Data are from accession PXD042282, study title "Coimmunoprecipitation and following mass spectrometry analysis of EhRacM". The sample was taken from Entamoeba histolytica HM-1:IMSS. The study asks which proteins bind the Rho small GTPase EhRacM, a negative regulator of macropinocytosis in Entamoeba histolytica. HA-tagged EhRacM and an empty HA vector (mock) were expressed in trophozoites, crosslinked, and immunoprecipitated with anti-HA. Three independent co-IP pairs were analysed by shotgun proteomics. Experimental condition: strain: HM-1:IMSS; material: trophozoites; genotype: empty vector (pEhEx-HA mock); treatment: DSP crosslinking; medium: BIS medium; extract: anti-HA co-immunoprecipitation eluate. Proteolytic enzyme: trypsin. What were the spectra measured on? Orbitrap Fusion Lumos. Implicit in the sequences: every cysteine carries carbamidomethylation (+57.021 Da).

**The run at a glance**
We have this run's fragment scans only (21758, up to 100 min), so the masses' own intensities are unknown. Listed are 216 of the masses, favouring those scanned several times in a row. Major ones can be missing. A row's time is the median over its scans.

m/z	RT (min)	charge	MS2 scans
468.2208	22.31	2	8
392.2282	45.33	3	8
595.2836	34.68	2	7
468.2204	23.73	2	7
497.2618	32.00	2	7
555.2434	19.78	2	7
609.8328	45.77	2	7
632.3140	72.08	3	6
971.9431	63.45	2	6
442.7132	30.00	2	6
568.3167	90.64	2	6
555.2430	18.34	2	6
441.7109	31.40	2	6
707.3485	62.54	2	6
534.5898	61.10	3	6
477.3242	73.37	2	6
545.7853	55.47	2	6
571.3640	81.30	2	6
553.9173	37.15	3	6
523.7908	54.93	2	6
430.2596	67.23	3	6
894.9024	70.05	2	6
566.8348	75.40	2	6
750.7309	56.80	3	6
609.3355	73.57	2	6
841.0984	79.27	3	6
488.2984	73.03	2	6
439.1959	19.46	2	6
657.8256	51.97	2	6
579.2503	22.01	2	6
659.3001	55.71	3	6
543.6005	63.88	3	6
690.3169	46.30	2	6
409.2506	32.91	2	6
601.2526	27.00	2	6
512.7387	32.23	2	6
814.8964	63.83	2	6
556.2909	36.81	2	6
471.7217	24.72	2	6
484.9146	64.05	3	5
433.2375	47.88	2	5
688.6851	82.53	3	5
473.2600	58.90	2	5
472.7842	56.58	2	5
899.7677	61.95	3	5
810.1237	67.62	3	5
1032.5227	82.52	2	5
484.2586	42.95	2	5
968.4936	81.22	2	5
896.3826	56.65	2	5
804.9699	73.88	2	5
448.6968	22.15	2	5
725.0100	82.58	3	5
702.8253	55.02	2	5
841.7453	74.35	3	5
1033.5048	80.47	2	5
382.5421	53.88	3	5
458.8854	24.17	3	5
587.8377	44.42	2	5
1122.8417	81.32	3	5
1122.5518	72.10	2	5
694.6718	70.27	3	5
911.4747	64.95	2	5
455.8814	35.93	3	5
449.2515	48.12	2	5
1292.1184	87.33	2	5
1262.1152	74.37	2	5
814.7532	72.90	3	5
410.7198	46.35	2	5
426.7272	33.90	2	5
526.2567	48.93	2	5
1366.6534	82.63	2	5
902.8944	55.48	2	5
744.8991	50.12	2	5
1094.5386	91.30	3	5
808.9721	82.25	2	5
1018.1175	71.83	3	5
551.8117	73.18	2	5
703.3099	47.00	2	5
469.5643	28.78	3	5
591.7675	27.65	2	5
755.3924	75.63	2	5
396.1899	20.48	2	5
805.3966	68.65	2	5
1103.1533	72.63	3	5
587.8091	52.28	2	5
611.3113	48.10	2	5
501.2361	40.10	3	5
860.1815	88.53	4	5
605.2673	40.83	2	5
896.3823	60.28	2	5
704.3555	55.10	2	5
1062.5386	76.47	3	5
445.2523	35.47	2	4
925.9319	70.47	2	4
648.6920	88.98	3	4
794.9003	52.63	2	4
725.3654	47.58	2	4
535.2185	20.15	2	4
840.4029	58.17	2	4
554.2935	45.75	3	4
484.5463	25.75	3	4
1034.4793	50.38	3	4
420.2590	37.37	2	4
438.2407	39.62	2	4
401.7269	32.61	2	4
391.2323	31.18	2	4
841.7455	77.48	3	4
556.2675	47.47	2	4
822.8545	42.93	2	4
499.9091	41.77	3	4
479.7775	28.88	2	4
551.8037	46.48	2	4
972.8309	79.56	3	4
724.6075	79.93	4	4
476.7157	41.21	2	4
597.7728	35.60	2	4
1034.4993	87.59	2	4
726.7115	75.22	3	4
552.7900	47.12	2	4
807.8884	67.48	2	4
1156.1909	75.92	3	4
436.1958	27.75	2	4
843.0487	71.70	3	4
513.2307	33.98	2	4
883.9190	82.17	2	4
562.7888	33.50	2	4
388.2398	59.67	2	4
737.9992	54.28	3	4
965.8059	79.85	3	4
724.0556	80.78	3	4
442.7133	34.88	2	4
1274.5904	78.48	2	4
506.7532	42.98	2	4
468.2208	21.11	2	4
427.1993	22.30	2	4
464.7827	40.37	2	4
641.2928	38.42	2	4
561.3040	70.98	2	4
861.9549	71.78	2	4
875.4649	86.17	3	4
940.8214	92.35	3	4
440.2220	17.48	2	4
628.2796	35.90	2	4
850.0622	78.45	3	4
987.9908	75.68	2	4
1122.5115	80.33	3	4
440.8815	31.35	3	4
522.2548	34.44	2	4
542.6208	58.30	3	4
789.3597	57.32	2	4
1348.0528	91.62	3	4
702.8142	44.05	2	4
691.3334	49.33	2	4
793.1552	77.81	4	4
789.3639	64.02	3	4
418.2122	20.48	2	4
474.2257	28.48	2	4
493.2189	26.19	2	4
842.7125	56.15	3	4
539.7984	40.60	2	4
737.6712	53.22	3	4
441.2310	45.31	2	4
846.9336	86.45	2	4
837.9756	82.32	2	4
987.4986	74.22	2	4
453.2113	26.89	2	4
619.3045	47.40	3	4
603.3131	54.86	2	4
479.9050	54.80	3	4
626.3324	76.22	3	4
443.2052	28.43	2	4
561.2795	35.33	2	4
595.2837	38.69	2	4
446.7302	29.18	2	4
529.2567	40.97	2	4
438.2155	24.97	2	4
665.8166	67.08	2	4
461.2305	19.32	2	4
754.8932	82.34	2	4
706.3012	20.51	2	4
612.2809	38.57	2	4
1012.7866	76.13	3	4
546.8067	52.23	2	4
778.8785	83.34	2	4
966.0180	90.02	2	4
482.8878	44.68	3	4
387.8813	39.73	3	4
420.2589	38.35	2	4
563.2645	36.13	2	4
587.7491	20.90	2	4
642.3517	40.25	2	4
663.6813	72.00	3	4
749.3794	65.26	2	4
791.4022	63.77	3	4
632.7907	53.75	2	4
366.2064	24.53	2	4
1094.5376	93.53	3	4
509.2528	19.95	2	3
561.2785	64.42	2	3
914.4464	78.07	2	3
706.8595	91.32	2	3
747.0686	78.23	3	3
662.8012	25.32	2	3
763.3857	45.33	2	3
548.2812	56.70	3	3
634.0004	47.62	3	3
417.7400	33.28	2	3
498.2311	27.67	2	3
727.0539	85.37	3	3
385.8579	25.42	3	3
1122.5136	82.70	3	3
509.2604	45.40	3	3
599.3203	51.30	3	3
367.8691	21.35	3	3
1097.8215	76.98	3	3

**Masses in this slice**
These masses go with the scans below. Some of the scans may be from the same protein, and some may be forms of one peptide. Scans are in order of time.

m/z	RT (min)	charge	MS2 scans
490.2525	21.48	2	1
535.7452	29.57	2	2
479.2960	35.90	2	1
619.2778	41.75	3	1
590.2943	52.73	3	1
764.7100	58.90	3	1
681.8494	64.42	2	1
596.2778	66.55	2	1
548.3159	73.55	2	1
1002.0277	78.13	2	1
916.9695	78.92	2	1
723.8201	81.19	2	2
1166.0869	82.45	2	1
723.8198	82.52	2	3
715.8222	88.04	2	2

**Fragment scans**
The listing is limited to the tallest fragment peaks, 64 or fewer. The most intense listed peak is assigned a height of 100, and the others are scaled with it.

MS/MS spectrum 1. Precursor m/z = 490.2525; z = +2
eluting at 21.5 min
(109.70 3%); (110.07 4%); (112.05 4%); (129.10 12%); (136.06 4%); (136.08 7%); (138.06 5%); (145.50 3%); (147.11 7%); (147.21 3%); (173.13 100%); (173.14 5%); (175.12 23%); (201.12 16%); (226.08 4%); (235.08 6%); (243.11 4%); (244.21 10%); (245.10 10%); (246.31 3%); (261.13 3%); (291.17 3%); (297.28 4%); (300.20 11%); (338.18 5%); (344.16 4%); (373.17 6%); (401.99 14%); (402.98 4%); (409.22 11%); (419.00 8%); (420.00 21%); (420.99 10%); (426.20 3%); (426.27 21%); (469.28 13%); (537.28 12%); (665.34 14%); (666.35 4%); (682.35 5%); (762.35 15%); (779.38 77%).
Fragment assignments: [(136.08, "Y immonium"), (173.13, "a2"), (175.12, "y1"), (201.12, "b2"), (243.11, "int. NQ"), (338.18, "y2"), (409.22, "y3"), (426.20, "b4-NH3"), (537.28, "y4"), (665.34, "y5"), (762.35, "y6-NH3"), (779.38, "y6")]
Hits:
- TVNQQAYR 99%

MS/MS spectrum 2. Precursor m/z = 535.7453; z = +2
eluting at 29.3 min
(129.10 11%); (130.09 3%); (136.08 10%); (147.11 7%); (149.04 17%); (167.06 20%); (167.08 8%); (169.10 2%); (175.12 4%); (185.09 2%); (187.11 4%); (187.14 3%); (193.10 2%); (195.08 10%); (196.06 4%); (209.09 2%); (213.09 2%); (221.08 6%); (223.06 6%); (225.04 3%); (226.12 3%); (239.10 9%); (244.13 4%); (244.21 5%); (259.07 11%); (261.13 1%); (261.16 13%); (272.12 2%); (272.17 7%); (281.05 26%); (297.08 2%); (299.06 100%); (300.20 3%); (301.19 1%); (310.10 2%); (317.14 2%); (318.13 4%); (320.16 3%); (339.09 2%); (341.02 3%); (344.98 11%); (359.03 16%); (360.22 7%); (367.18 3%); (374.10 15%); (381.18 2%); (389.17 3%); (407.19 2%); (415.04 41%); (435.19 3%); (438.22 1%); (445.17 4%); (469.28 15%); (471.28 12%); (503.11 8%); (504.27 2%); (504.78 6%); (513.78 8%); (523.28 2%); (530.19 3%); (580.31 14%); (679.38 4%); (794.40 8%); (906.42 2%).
Fragment assignments: [(129.10, "y1-H2O"), (130.09, "y1-NH3"), (136.08, "Y immonium"), (147.11, "y1"), (213.09, "b2-CH4SO"), (244.13, "y2-NH3"), (259.07, "b2-H2O"), (261.16, "y2"), (360.22, "y3"), (374.10, "b3-H2O"), (523.28, "y4"), (530.19, "b5-H2O"), (580.31, "y5"), (679.38, "y6"), (794.40, "y7")]
Hits:
- EM[+15.9949]DVGYVNK 99%

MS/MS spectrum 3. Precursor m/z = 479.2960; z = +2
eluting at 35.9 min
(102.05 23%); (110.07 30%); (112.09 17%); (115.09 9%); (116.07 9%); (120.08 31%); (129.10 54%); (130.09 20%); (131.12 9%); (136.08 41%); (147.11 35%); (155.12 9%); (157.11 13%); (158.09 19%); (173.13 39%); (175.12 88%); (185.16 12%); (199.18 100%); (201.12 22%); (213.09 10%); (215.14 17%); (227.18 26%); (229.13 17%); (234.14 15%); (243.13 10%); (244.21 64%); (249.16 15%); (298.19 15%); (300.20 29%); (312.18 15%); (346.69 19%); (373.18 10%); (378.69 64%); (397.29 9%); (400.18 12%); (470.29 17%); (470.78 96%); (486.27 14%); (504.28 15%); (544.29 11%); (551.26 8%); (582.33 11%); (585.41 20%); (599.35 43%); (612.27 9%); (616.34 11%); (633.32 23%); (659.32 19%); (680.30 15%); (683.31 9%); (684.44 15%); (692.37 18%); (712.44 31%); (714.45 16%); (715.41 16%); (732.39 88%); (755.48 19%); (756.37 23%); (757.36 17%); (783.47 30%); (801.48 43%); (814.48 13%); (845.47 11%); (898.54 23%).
Fragment assignments: [(102.05, "E immonium"), (112.09, "R-NH3 immonium"), (157.11, "y1-H2O"), (158.09, "y1-NH3"), (175.12, "y1"), (229.13, "y2-NH3"), (373.18, "b3"), (470.29, "p-H2O++"), (470.78, "p-NH3++"), (486.27, "b4"), (582.33, "b5-NH3"), (585.41, "y5"), (599.35, "b5"), (684.44, "a6"), (712.44, "b6"), (714.45, "y6"), (755.48, "a7"), (783.47, "b7"), (801.48, "y7")]
Hits:
- RSEILIAR 99%
Likely interfering peptide: LIVENGVSK [z=2] - y1 147.11, b2 227.18, y2 234.14, y5 504.28, y6 633.32, y7 732.39, y8 845.47

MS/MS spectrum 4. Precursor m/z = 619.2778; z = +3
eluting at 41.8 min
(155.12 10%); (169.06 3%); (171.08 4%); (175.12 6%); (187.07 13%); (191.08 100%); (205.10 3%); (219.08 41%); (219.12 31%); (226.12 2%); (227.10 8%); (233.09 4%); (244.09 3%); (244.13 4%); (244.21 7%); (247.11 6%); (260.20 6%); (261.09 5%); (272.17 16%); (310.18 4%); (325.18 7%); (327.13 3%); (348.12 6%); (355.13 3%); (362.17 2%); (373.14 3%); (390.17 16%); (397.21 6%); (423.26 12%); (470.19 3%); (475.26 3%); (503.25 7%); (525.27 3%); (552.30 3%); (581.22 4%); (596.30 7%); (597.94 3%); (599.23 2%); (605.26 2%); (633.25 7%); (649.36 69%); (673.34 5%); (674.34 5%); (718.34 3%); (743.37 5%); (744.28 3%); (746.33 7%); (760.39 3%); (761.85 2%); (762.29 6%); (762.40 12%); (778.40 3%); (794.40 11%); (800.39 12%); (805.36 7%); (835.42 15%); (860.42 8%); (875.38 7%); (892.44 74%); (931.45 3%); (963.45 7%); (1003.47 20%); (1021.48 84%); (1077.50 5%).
Fragment assignments: [(219.12, "a2"), (247.11, "b2"), (310.18, "y2"), (390.17, "b7++"), (397.21, "y3"), (525.27, "y4"), (596.30, "y5"), (597.94, "p-CH4SO+++"), (743.37, "y6"), (761.85, "y13++"), (762.29, "b7-NH3"), (800.39, "y7"), (805.36, "y14++"), (963.45, "y8"), (1077.50, "y9")]
Hits:
- M[+15.9949]VSSDDKNYGFAQSYK 99%

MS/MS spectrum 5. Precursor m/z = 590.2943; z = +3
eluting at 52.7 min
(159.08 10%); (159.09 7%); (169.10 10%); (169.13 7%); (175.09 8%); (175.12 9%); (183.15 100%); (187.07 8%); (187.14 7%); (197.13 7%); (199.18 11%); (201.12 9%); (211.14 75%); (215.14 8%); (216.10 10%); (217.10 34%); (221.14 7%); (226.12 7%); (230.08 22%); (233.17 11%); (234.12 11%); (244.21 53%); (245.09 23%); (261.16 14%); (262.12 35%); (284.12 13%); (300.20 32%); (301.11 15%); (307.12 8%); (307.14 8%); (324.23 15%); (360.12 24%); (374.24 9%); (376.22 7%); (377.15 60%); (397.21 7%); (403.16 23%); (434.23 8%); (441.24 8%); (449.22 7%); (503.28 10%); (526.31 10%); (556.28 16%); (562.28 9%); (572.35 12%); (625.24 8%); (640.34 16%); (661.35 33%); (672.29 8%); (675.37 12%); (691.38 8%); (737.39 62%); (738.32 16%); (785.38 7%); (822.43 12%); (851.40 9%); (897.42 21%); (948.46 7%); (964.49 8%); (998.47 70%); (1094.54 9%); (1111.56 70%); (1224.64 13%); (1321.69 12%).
Fragment assignments: [(159.08, "int. DA-CO"), (169.10, "int. AP"), (183.15, "int. PI-CO"), (187.07, "int. DA"), (187.14, "int. IT-CO"), (197.13, "int. IT-H2O"), (211.14, "int. PI"), (215.14, "int. IT"), (230.08, "int. ND"), (234.12, "a2"), (245.09, "b2-NH3"), (261.16, "y2"), (262.12, "b2"), (284.12, "int. DAP"), (301.11, "int. NDA"), (324.23, "int. PII"), (360.12, "b3-NH3"), (374.24, "y3"), (377.15, "b3"), (397.21, "int. DAPI"), (449.22, "y7++"), (503.28, "y4"), (556.28, "y9++"), (640.34, "y5"), (661.35, "y11++"), (737.39, "y6"), (897.42, "y7"), (998.47, "y8"), (1094.54, "y9-NH3"), (1111.56, "y9"), (1224.64, "y10"), (1321.69, "y11")]
Hits:
- FNDAPIITCPHELNK 99%

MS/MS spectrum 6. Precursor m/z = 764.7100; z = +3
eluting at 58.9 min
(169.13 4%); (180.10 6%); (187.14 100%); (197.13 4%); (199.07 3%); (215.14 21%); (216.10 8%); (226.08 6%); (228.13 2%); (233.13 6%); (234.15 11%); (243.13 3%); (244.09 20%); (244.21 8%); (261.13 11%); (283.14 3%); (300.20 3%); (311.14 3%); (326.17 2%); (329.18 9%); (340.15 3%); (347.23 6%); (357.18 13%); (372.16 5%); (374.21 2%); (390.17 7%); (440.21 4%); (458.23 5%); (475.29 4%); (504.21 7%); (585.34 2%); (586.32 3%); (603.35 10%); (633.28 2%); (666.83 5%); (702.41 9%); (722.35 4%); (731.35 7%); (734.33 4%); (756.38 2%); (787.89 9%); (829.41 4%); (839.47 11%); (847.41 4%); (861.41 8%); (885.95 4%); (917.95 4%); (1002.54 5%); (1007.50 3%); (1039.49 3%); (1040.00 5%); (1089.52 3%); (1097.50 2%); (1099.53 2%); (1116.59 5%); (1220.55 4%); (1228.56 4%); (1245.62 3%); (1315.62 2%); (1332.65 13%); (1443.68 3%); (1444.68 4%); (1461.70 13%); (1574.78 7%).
Fragment assignments: [(187.14, "a2"), (197.13, "b2-H2O"), (215.14, "b2"), (216.10, "int. NE-CO"), (226.08, "int. NE-H2O"), (228.13, "int. IN"), (233.13, "int. LM[+15.9949]-CO"), (234.15, "y2"), (243.13, "int. EL"), (244.09, "int. NE"), (261.13, "int. LM[+15.9949]"), (329.18, "b3"), (347.23, "y3"), (357.18, "int. INE"), (372.16, "int. ELM[+15.9949]-H2O"), (374.21, "int. LM[+15.9949]I"), (390.17, "int. ELM[+15.9949]"), (440.21, "b4-H2O"), (458.23, "b4"), (475.29, "y4"), (504.21, "int. NELM[+15.9949]"), (585.34, "y5-H2O"), (586.32, "y5-NH3"), (603.35, "y5"), (666.83, "y11++"), (702.41, "y6"), (722.35, "y12-H2O++"), (731.35, "y12++"), (787.89, "y13++"), (829.41, "y14-CH4SO++"), (839.47, "y7"), (861.41, "y14++"), (885.95, "y15-CH4SO++"), (917.95, "y15++"), (1002.54, "y8"), (1007.50, "y17-CH4SO++"), (1039.49, "y17++"), (1040.00, "y17++ isotope"), (1116.59, "y9"), (1245.62, "y10"), (1315.62, "y11-NH3"), (1332.65, "y11"), (1443.68, "y12-H2O"), (1444.68, "y12-H2O isotope"), (1461.70, "y12"), (1574.78, "y13")]
Hits:
- TINELM[+15.9949]IESENYHVQQLSK 99%

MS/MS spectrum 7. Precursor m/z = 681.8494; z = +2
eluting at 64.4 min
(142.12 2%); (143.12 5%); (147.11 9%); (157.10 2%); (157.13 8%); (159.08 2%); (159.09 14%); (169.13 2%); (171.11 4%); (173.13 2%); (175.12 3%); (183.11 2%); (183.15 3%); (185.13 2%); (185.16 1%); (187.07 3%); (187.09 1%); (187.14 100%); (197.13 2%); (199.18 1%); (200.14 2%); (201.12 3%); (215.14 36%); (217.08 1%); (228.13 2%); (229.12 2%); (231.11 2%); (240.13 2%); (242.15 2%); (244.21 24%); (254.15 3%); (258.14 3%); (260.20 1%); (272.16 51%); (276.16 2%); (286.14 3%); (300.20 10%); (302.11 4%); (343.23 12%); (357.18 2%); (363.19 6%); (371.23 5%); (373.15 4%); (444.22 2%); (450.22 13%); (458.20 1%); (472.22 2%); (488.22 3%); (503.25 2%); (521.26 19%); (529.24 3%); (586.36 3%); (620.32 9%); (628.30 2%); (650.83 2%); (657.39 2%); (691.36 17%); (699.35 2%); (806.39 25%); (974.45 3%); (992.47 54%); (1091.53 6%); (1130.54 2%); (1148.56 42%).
Fragment assignments: [(143.12, "int. LG-CO"), (147.11, "y1"), (157.10, "int. GV"), (159.08, "int. AS"), (159.09, "W immonium"), (171.11, "int. LG"), (187.07, "int. DA"), (187.14, "a2"), (197.13, "b2-H2O"), (215.14, "b2"), (217.08, "int. SE"), (242.15, "int. AVA"), (254.15, "b3-H2O"), (258.14, "y2-H2O"), (272.16, "b3"), (276.16, "y2"), (286.14, "int. DAV"), (302.11, "int. WD"), (343.23, "a4"), (357.18, "int. DAVA"), (363.19, "y3"), (371.23, "b4"), (373.15, "int. WDA"), (450.22, "y4"), (458.20, "int. GVWD"), (472.22, "int. VWDA"), (488.22, "y9-NH3++"), (503.25, "y5-H2O"), (521.26, "y5"), (620.32, "y6"), (691.36, "y7"), (806.39, "y8"), (974.45, "y9-H2O"), (992.47, "y9"), (1091.53, "y10"), (1130.54, "y11-H2O"), (1148.56, "y11")]
Hits:
- TLGVWDAVASSEK 99%

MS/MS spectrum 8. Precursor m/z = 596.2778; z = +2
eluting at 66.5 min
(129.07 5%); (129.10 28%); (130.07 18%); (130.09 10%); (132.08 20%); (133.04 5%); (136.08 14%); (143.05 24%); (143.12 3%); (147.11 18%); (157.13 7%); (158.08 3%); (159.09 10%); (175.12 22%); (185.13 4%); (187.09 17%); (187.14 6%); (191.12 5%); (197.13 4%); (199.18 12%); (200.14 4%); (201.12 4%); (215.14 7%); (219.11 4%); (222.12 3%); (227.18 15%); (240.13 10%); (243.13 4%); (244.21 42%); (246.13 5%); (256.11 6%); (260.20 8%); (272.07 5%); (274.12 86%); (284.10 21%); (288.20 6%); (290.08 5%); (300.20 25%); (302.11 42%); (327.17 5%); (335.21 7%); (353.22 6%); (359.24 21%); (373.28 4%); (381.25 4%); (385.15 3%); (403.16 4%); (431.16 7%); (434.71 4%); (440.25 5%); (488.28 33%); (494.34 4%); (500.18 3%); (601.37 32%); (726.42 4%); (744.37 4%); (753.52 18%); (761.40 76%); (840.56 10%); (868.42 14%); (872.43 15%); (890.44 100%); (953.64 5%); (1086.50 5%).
Fragment assignments: [(133.04, "C(cam) immonium"), (157.13, "int. AL-CO"), (159.09, "W immonium"), (175.12, "y1"), (185.13, "int. AL"), (215.14, "int. IE-CO"), (243.13, "int. IE"), (272.07, "int. EC-H2O"), (274.12, "a2"), (284.10, "b2-H2O"), (288.20, "y2"), (290.08, "int. EC"), (302.11, "b2"), (359.24, "y3"), (403.16, "a3"), (431.16, "b3"), (488.28, "y4"), (601.37, "y5"), (744.37, "y6-NH3"), (761.40, "y6"), (872.43, "y7-H2O"), (890.44, "y7")]
Hits:
- DWECIEALR 99%

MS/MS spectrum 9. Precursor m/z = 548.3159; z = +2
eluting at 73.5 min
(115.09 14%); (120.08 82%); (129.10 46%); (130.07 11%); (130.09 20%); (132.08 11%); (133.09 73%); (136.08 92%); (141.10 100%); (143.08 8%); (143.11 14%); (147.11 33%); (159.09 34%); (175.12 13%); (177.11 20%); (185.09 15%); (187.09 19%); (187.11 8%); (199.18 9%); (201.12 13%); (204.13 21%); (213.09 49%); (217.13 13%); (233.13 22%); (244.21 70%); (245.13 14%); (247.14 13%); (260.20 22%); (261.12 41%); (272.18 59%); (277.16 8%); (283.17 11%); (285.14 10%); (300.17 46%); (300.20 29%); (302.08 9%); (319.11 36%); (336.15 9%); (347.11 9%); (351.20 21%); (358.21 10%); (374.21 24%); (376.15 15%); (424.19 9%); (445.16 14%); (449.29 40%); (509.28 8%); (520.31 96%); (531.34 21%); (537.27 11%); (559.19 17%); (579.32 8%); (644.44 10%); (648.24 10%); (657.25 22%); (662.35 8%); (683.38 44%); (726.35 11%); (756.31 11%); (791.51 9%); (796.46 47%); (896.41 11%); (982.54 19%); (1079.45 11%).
Fragment assignments: [(129.10, "y1-H2O"), (130.09, "y1-NH3"), (136.08, "Y immonium"), (147.11, "y1"), (159.09, "W immonium"), (260.20, "y2"), (272.18, "a2"), (300.17, "b2"), (374.21, "int. IYP"), (424.19, "int. YPY"), (520.31, "y4"), (537.27, "int. IYPY"), (683.38, "y5"), (796.46, "y6"), (982.54, "y7")]
Hits:
- IWIYPYIK 99%

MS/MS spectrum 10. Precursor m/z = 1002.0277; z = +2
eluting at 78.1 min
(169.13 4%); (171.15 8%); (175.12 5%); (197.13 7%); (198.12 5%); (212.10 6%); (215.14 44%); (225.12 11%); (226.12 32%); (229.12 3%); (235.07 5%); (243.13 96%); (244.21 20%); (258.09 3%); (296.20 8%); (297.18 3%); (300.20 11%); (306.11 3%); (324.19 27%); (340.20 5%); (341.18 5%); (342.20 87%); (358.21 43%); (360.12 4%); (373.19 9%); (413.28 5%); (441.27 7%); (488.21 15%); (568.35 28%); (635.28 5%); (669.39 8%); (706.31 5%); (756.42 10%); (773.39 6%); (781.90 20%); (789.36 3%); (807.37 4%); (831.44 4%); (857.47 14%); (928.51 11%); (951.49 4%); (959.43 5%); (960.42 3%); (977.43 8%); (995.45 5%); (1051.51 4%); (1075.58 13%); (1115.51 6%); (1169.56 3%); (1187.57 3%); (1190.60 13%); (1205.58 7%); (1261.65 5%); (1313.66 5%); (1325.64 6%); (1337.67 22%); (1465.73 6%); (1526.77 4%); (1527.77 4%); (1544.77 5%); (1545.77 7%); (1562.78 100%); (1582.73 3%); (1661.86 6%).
Fragment assignments: [(169.13, "int. VP-CO"), (197.13, "int. VP"), (198.12, "int. PQ-CO"), (212.10, "int. PN"), (215.14, "a2"), (225.12, "b2-H2O"), (226.12, "int. PQ"), (243.13, "b2"), (296.20, "int. VVP"), (324.19, "b3-H2O"), (340.20, "y3-H2O"), (341.18, "y3-NH3"), (342.20, "b3"), (358.21, "y3"), (373.19, "int. PQF"), (413.28, "a4"), (441.27, "b4"), (488.21, "int. PQFD"), (568.35, "y5"), (635.28, "int. PQFDF"), (669.39, "y6"), (706.31, "int. PQFDFA"), (756.42, "y7"), (773.39, "y14-NH3++"), (781.90, "y14++"), (831.44, "y15++"), (857.47, "y8"), (928.51, "y9"), (1075.58, "y10"), (1190.60, "y11"), (1337.67, "y12"), (1465.73, "y13"), (1544.77, "y14-H2O"), (1545.77, "y14-H2O isotope"), (1562.78, "y14"), (1661.86, "y15")]
Hits:
- EIVVPQFDFATSTPLPNK 99%

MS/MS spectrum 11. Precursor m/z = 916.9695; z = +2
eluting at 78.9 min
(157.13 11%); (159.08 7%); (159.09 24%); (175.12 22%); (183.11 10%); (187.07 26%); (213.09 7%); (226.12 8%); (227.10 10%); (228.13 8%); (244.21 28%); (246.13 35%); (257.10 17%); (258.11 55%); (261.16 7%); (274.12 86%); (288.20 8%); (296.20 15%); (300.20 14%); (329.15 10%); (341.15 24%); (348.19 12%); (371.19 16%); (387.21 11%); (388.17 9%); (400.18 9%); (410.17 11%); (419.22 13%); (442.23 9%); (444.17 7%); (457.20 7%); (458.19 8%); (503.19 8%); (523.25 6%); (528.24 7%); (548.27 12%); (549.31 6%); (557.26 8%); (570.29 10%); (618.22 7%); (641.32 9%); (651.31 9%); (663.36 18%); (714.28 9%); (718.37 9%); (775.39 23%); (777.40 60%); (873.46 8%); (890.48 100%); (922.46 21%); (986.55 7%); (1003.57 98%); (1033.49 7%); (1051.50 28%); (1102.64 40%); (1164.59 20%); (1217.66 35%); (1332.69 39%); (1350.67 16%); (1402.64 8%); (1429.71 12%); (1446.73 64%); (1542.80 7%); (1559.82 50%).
Fragment assignments: [(175.12, "y1"), (228.13, "int. LN"), (246.13, "a2"), (274.12, "b2"), (288.20, "y2"), (387.21, "b3"), (388.17, "int. CLN"), (444.17, "int. NDDV"), (458.19, "int. LNDD"), (503.19, "int. CLND"), (549.31, "y4"), (663.36, "y5"), (714.28, "b6-NH3"), (777.40, "y6"), (873.46, "y7-NH3"), (890.48, "y7"), (986.55, "y8-NH3"), (1003.57, "y8"), (1102.64, "y9"), (1217.66, "y10"), (1332.69, "y11"), (1429.71, "y12-NH3"), (1446.73, "y12"), (1542.80, "y13-NH3"), (1559.82, "y13")]
Hits:
- LCLNDDVILNNNFLR 99%
Likely interfering peptide: DAAISAGAPENCIQWIEFGGIEASNK [z=3] - b2 187.07, b3 258.11, y2 261.16, y3 348.19, b4 371.19, y4 419.22, y5 548.27, y7 718.37, y8 775.39, y9 922.46, y10 1051.50, y11 1164.59, y12 1350.67

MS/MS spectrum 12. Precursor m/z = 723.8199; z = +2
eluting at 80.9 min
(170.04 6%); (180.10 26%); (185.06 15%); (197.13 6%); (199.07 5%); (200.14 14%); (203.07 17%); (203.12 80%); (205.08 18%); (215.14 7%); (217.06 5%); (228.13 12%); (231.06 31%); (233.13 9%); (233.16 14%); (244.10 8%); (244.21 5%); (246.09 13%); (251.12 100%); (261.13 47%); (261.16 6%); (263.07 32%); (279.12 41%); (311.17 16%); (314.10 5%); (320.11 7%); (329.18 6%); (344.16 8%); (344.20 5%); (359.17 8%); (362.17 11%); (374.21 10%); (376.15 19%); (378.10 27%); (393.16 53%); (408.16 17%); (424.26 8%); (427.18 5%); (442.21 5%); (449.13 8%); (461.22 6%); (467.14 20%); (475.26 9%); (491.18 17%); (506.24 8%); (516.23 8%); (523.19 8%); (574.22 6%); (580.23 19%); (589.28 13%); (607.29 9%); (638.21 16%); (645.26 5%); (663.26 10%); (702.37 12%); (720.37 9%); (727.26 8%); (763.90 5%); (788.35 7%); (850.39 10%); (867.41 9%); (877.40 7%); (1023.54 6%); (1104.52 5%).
Fragment assignments: [(205.08, "y2"), (251.12, "a2"), (279.12, "b2"), (311.17, "int. NLT-H2O"), (320.11, "y3"), (329.18, "int. NLT"), (344.16, "int. TLM[+15.9949]-H2O"), (359.17, "int. MNL"), (362.17, "int. TLM[+15.9949]"), (374.21, "int. LM[+15.9949]L"), (376.15, "int. LM[+15.9949]D"), (378.10, "int. M[+15.9949]DD"), (393.16, "b3"), (408.16, "int. M[+15.9949]LM[+15.9949]"), (449.13, "y4-H2O"), (467.14, "y4"), (475.26, "int. LTLM[+15.9949]"), (491.18, "int. LM[+15.9949]DD"), (506.24, "b4"), (516.23, "y5-CH4SO"), (523.19, "int. M[+15.9949]LM[+15.9949]D"), (580.23, "y5"), (589.28, "b5-H2O"), (607.29, "b5"), (663.26, "y6-CH4SO"), (702.37, "b6-H2O"), (720.37, "b6"), (727.26, "y6"), (850.39, "b7-NH3"), (867.41, "b7"), (877.40, "y8-CH4SO"), (1104.52, "y10-CH4SO")]
Hits:
- FMNLTLM[+15.9949]LM[+15.9949]DDA 99%

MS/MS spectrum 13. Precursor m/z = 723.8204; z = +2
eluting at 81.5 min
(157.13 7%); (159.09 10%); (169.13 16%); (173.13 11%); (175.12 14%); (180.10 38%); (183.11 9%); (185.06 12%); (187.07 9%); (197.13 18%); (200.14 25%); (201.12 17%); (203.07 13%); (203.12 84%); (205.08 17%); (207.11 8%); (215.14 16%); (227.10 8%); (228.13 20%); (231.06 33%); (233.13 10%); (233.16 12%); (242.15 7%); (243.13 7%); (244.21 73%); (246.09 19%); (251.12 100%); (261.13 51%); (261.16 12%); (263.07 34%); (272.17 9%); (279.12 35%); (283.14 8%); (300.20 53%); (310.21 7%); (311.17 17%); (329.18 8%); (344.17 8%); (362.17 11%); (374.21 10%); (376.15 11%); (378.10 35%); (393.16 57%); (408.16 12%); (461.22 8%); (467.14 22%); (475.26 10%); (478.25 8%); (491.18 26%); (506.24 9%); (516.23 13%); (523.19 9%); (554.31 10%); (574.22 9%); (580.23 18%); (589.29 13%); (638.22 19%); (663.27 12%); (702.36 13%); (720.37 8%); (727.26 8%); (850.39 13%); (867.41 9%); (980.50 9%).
Same precursor as scan 12. Recurring here: scan 12's b3, b4, b6, b7, y2, y4, y5 and y6.
Fragment assignments: [(187.07, "y2-H2O"), (205.08, "y2"), (251.12, "a2"), (279.12, "b2"), (311.17, "int. NLT-H2O"), (329.18, "int. NLT"), (344.17, "int. TLM[+15.9949]-H2O"), (362.17, "int. TLM[+15.9949]"), (374.21, "int. LM[+15.9949]L"), (376.15, "int. LM[+15.9949]D"), (378.10, "int. M[+15.9949]DD"), (393.16, "b3"), (408.16, "int. M[+15.9949]LM[+15.9949]"), (467.14, "y4"), (475.26, "int. LTLM[+15.9949]"), (478.25, "a4"), (491.18, "int. LM[+15.9949]DD"), (506.24, "b4"), (516.23, "y5-CH4SO"), (523.19, "int. M[+15.9949]LM[+15.9949]D"), (580.23, "y5"), (663.27, "y6-CH4SO"), (702.36, "b6-H2O"), (720.37, "b6"), (727.26, "y6"), (850.39, "b7-NH3"), (867.41, "b7"), (980.50, "b8")]
Hits:
- FMNLTLM[+15.9949]LM[+15.9949]DDA 99%

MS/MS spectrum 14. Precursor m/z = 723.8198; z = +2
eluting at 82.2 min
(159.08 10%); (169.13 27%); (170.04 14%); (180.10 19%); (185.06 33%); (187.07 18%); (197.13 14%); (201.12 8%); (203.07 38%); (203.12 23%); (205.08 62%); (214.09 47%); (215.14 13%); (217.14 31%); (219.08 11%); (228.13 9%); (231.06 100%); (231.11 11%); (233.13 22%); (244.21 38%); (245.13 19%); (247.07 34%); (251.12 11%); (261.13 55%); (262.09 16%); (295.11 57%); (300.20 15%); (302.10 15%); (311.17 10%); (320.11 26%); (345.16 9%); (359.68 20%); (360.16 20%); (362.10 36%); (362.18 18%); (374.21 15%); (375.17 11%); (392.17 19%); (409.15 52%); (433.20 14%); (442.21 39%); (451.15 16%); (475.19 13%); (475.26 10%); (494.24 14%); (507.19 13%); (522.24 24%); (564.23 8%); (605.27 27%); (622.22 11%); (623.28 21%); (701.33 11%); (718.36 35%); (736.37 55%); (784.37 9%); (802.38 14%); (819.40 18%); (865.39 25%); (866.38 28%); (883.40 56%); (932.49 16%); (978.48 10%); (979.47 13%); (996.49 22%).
Fragment assignments: [(187.07, "y2-H2O"), (205.08, "y2"), (231.11, "b2-CH4SO"), (295.11, "b2"), (302.10, "y3-H2O"), (320.11, "y3"), (345.16, "b3-CH4SO"), (360.16, "int. LMD"), (362.10, "int. MDD"), (362.18, "int. TLM[+15.9949]"), (374.21, "int. LM[+15.9949]L"), (375.17, "int. M[+15.9949]NL"), (392.17, "int. M[+15.9949]LM"), (409.15, "b3"), (451.15, "y4"), (475.19, "int. LMDD"), (475.26, "int. LTLM[+15.9949]"), (494.24, "a4"), (507.19, "int. M[+15.9949]LMD"), (522.24, "b4"), (564.23, "y5"), (605.27, "b5-H2O"), (623.28, "b5"), (718.36, "b6-H2O"), (736.37, "b6"), (819.40, "b7-CH4SO"), (865.39, "b7-H2O"), (866.38, "b7-NH3"), (883.40, "b7"), (932.49, "b8-CH4SO"), (978.48, "b8-H2O"), (979.47, "b8-NH3"), (996.49, "b8")]
Hits:
- FM[+15.9949]NLTLM[+15.9949]LMDDA 99%

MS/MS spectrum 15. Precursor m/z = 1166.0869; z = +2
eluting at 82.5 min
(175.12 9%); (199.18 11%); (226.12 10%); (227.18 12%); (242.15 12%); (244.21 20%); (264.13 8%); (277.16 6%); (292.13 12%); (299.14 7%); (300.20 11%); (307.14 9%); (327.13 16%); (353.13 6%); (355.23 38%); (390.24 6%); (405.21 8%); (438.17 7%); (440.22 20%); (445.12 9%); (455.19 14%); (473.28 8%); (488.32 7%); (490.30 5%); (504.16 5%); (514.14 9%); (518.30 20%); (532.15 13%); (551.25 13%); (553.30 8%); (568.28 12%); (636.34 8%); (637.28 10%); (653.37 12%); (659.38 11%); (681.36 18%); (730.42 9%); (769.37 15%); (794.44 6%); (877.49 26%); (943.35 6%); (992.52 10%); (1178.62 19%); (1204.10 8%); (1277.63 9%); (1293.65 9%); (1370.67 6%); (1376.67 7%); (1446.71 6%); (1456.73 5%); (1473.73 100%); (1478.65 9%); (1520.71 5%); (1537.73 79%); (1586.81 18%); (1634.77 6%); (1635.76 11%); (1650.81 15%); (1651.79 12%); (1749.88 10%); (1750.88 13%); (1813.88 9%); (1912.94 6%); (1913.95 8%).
Fragment assignments: [(175.12, "y1"), (199.18, "a2"), (227.18, "b2"), (355.23, "b3"), (405.21, "int. LQY"), (440.22, "int. YYL"), (455.19, "int. QYY"), (488.32, "y4"), (490.30, "a4"), (518.30, "b4"), (568.28, "int. LQYY"), (653.37, "a5"), (659.38, "y6"), (681.36, "b5"), (730.42, "y7"), (769.37, "y14++"), (794.44, "b6"), (877.49, "y8"), (992.52, "y9"), (1178.62, "y11"), (1293.65, "y12"), (1473.73, "y14-CH4SO"), (1520.71, "y14-NH3"), (1537.73, "y14"), (1586.81, "y15-CH4SO"), (1650.81, "y15"), (1749.88, "y16-CH4SO"), (1750.88, "y16-CH4SO isotope"), (1813.88, "y16"), (1912.94, "y17-CH4SO"), (1913.95, "y17-CH4SO isotope")]
Hits:
- LLQYYLPM[+15.9949]DSVDFAGNSILR 99%

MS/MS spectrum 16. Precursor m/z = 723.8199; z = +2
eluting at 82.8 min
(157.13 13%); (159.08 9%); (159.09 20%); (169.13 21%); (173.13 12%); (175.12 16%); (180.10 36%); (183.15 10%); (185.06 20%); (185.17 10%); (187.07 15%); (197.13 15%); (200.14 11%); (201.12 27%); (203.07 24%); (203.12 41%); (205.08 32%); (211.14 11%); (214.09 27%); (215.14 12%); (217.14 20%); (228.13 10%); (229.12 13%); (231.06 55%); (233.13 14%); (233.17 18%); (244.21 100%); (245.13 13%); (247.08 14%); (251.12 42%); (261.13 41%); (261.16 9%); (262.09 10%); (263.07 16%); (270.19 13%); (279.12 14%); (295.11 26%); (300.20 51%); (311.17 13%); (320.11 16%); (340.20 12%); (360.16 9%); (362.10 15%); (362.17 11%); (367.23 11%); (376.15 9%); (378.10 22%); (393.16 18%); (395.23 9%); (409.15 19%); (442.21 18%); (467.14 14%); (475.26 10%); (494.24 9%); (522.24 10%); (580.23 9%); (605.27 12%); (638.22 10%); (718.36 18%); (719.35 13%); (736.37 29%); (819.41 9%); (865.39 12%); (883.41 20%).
Same precursor as scan 14. Recurring here: scan 14's b2, b3, b4, b6, b7, y2 and y3.
Fragment assignments: [(187.07, "y2-H2O"), (205.08, "y2"), (295.11, "b2"), (320.11, "y3"), (409.15, "b3"), (494.24, "a4"), (522.24, "b4"), (605.27, "b5-H2O"), (718.36, "b6-H2O"), (719.35, "b6-NH3"), (736.37, "b6"), (819.41, "b7-CH4SO"), (865.39, "b7-H2O"), (883.41, "b7")]
Hits:
- FM[+15.9949]NLTLM[+15.9949]LMDDA 65%
- FM[+15.9949]NLTLMLM[+15.9949]DDA 35%
The site of the modification is ambiguous.

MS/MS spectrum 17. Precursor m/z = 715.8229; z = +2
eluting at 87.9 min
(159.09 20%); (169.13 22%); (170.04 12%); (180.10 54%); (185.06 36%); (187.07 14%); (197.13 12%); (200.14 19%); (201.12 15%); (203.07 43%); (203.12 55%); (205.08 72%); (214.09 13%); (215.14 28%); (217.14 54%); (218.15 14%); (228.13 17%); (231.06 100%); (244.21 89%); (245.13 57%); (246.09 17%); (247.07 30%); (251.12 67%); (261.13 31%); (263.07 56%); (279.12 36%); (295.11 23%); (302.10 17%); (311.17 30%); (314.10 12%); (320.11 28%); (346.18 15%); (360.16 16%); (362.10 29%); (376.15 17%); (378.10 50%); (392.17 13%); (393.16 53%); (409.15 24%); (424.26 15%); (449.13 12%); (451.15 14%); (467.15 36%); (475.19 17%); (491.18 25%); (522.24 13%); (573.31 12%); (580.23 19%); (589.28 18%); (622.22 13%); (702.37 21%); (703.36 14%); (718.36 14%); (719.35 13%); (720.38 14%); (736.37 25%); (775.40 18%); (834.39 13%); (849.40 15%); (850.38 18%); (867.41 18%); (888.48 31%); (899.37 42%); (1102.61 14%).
Fragment assignments: [(187.07, "y2-H2O"), (205.08, "y2"), (295.11, "b2"), (302.10, "y3-H2O"), (320.11, "y3"), (409.15, "b3"), (451.15, "y4"), (522.24, "b4"), (718.36, "b6-H2O"), (719.35, "b6-NH3"), (736.37, "b6"), (849.40, "b7-H2O"), (850.38, "b7-NH3"), (867.41, "b7")]
Hits:
- FM[+15.9949]NLTLMLMDDA 40%
- FMNLTLMLM[+15.9949]DDA 40%
- FMNLTLM[+15.9949]LMDDA 15%
The site of the modification is ambiguous.

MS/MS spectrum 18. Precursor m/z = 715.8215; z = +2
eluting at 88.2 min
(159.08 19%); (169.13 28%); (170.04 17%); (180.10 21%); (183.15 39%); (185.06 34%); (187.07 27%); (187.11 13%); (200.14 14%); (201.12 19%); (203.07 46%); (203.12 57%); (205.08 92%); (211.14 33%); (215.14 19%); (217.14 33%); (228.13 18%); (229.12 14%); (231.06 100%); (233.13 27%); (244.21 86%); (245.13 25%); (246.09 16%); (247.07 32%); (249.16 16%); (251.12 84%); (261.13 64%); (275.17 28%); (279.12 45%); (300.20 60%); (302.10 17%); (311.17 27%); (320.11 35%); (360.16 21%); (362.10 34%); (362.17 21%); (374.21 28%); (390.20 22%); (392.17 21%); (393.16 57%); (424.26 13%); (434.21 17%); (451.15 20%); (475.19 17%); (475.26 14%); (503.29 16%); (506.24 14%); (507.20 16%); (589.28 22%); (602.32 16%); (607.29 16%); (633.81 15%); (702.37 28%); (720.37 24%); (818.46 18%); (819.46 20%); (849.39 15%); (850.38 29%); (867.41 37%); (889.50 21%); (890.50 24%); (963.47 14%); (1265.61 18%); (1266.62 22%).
Compared with scan 14, the neutral mass is about 16.00 Da lighter. Recurring here: that scan's y2, y3 and y4. Moved by the same mass: that scan's b2 to 279.12, b3 to 393.16, b4 to 506.24, b5 to 607.29, b6 to 720.37.
Fragment assignments: [(187.07, "y2-H2O"), (205.08, "y2"), (251.12, "a2"), (279.12, "b2"), (302.10, "y3-H2O"), (320.11, "y3"), (360.16, "int. LMD"), (362.10, "int. MDD"), (362.17, "int. TLM[+15.9949]"), (374.21, "int. LM[+15.9949]L"), (392.17, "int. M[+15.9949]LM"), (393.16, "b3"), (451.15, "y4"), (475.19, "int. LMDD"), (475.26, "int. LTLM[+15.9949]"), (506.24, "b4"), (507.20, "int. M[+15.9949]LMD"), (589.28, "b5-H2O"), (607.29, "b5"), (702.37, "b6-H2O"), (720.37, "b6"), (849.39, "b7-H2O"), (850.38, "b7-NH3"), (867.41, "b7"), (963.47, "b8-NH3")]
Hits:
- FMNLTLM[+15.9949]LMDDA 99%

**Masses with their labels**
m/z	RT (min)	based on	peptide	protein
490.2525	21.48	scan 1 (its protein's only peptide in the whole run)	TVNQQAYR	Uncharacterized protein (C4LT98) (rests on one peptide)
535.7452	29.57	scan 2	EM[+15.9949]DVGYVNK	Phosphoribulokinase /uridine kinase family protein (C4LXT6)
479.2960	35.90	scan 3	RSEILIAR	Phosphoribulokinase /uridine kinase family protein (C4LXT6)
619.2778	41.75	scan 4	M[+15.9949]VSSDDKNYGFAQSYK	Phosphoribulokinase /uridine kinase family protein (C4LXT6)
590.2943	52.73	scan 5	FNDAPIITCPHELNK	Phosphoribulokinase /uridine kinase family protein (C4LXT6)
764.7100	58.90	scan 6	TINELM[+15.9949]IESENYHVQQLSK	Phosphoribulokinase /uridine kinase family protein (C4LXT6)
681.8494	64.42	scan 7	TLGVWDAVASSEK	Phosphoribulokinase /uridine kinase family protein (C4LXT6)
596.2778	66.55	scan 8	DWECIEALR	Phosphoribulokinase /uridine kinase family protein (C4LXT6)
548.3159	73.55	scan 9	IWIYPYIK	Phosphoribulokinase /uridine kinase family protein (C4LXT6)
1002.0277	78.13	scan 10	EIVVPQFDFATSTPLPNK	Phosphoribulokinase /uridine kinase family protein (C4LXT6)
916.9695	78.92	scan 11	LCLNDDVILNNNFLR	Phosphoribulokinase /uridine kinase family protein (C4LXT6)
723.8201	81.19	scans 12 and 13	FMNLTLM[+15.9949]LM[+15.9949]DDA	Grainin 1 (C4MAF9)
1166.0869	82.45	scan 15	LLQYYLPM[+15.9949]DSVDFAGNSILR	Phosphoribulokinase /uridine kinase family protein (C4LXT6)
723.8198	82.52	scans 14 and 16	FM[+15.9949]NLTLM[+15.9949]LMDDA	Grainin 1 (C4MAF9)
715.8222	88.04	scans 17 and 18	FMNLTLM[+15.9949]LMDDA	Grainin 1 (C4MAF9)

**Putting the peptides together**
- Scans 2, 3, 4, 5, 6, 7, 8, 9, 10, 11 and 15: 11 peptides of Phosphoribulokinase /uridine kinase family protein (EHI_087540, C4LXT6). These scans cover residues 74-81, 218-241, 247-265, 330-338, 354-371, 416-430, 449-469, 496-511 and 513-532 of its 543 residues.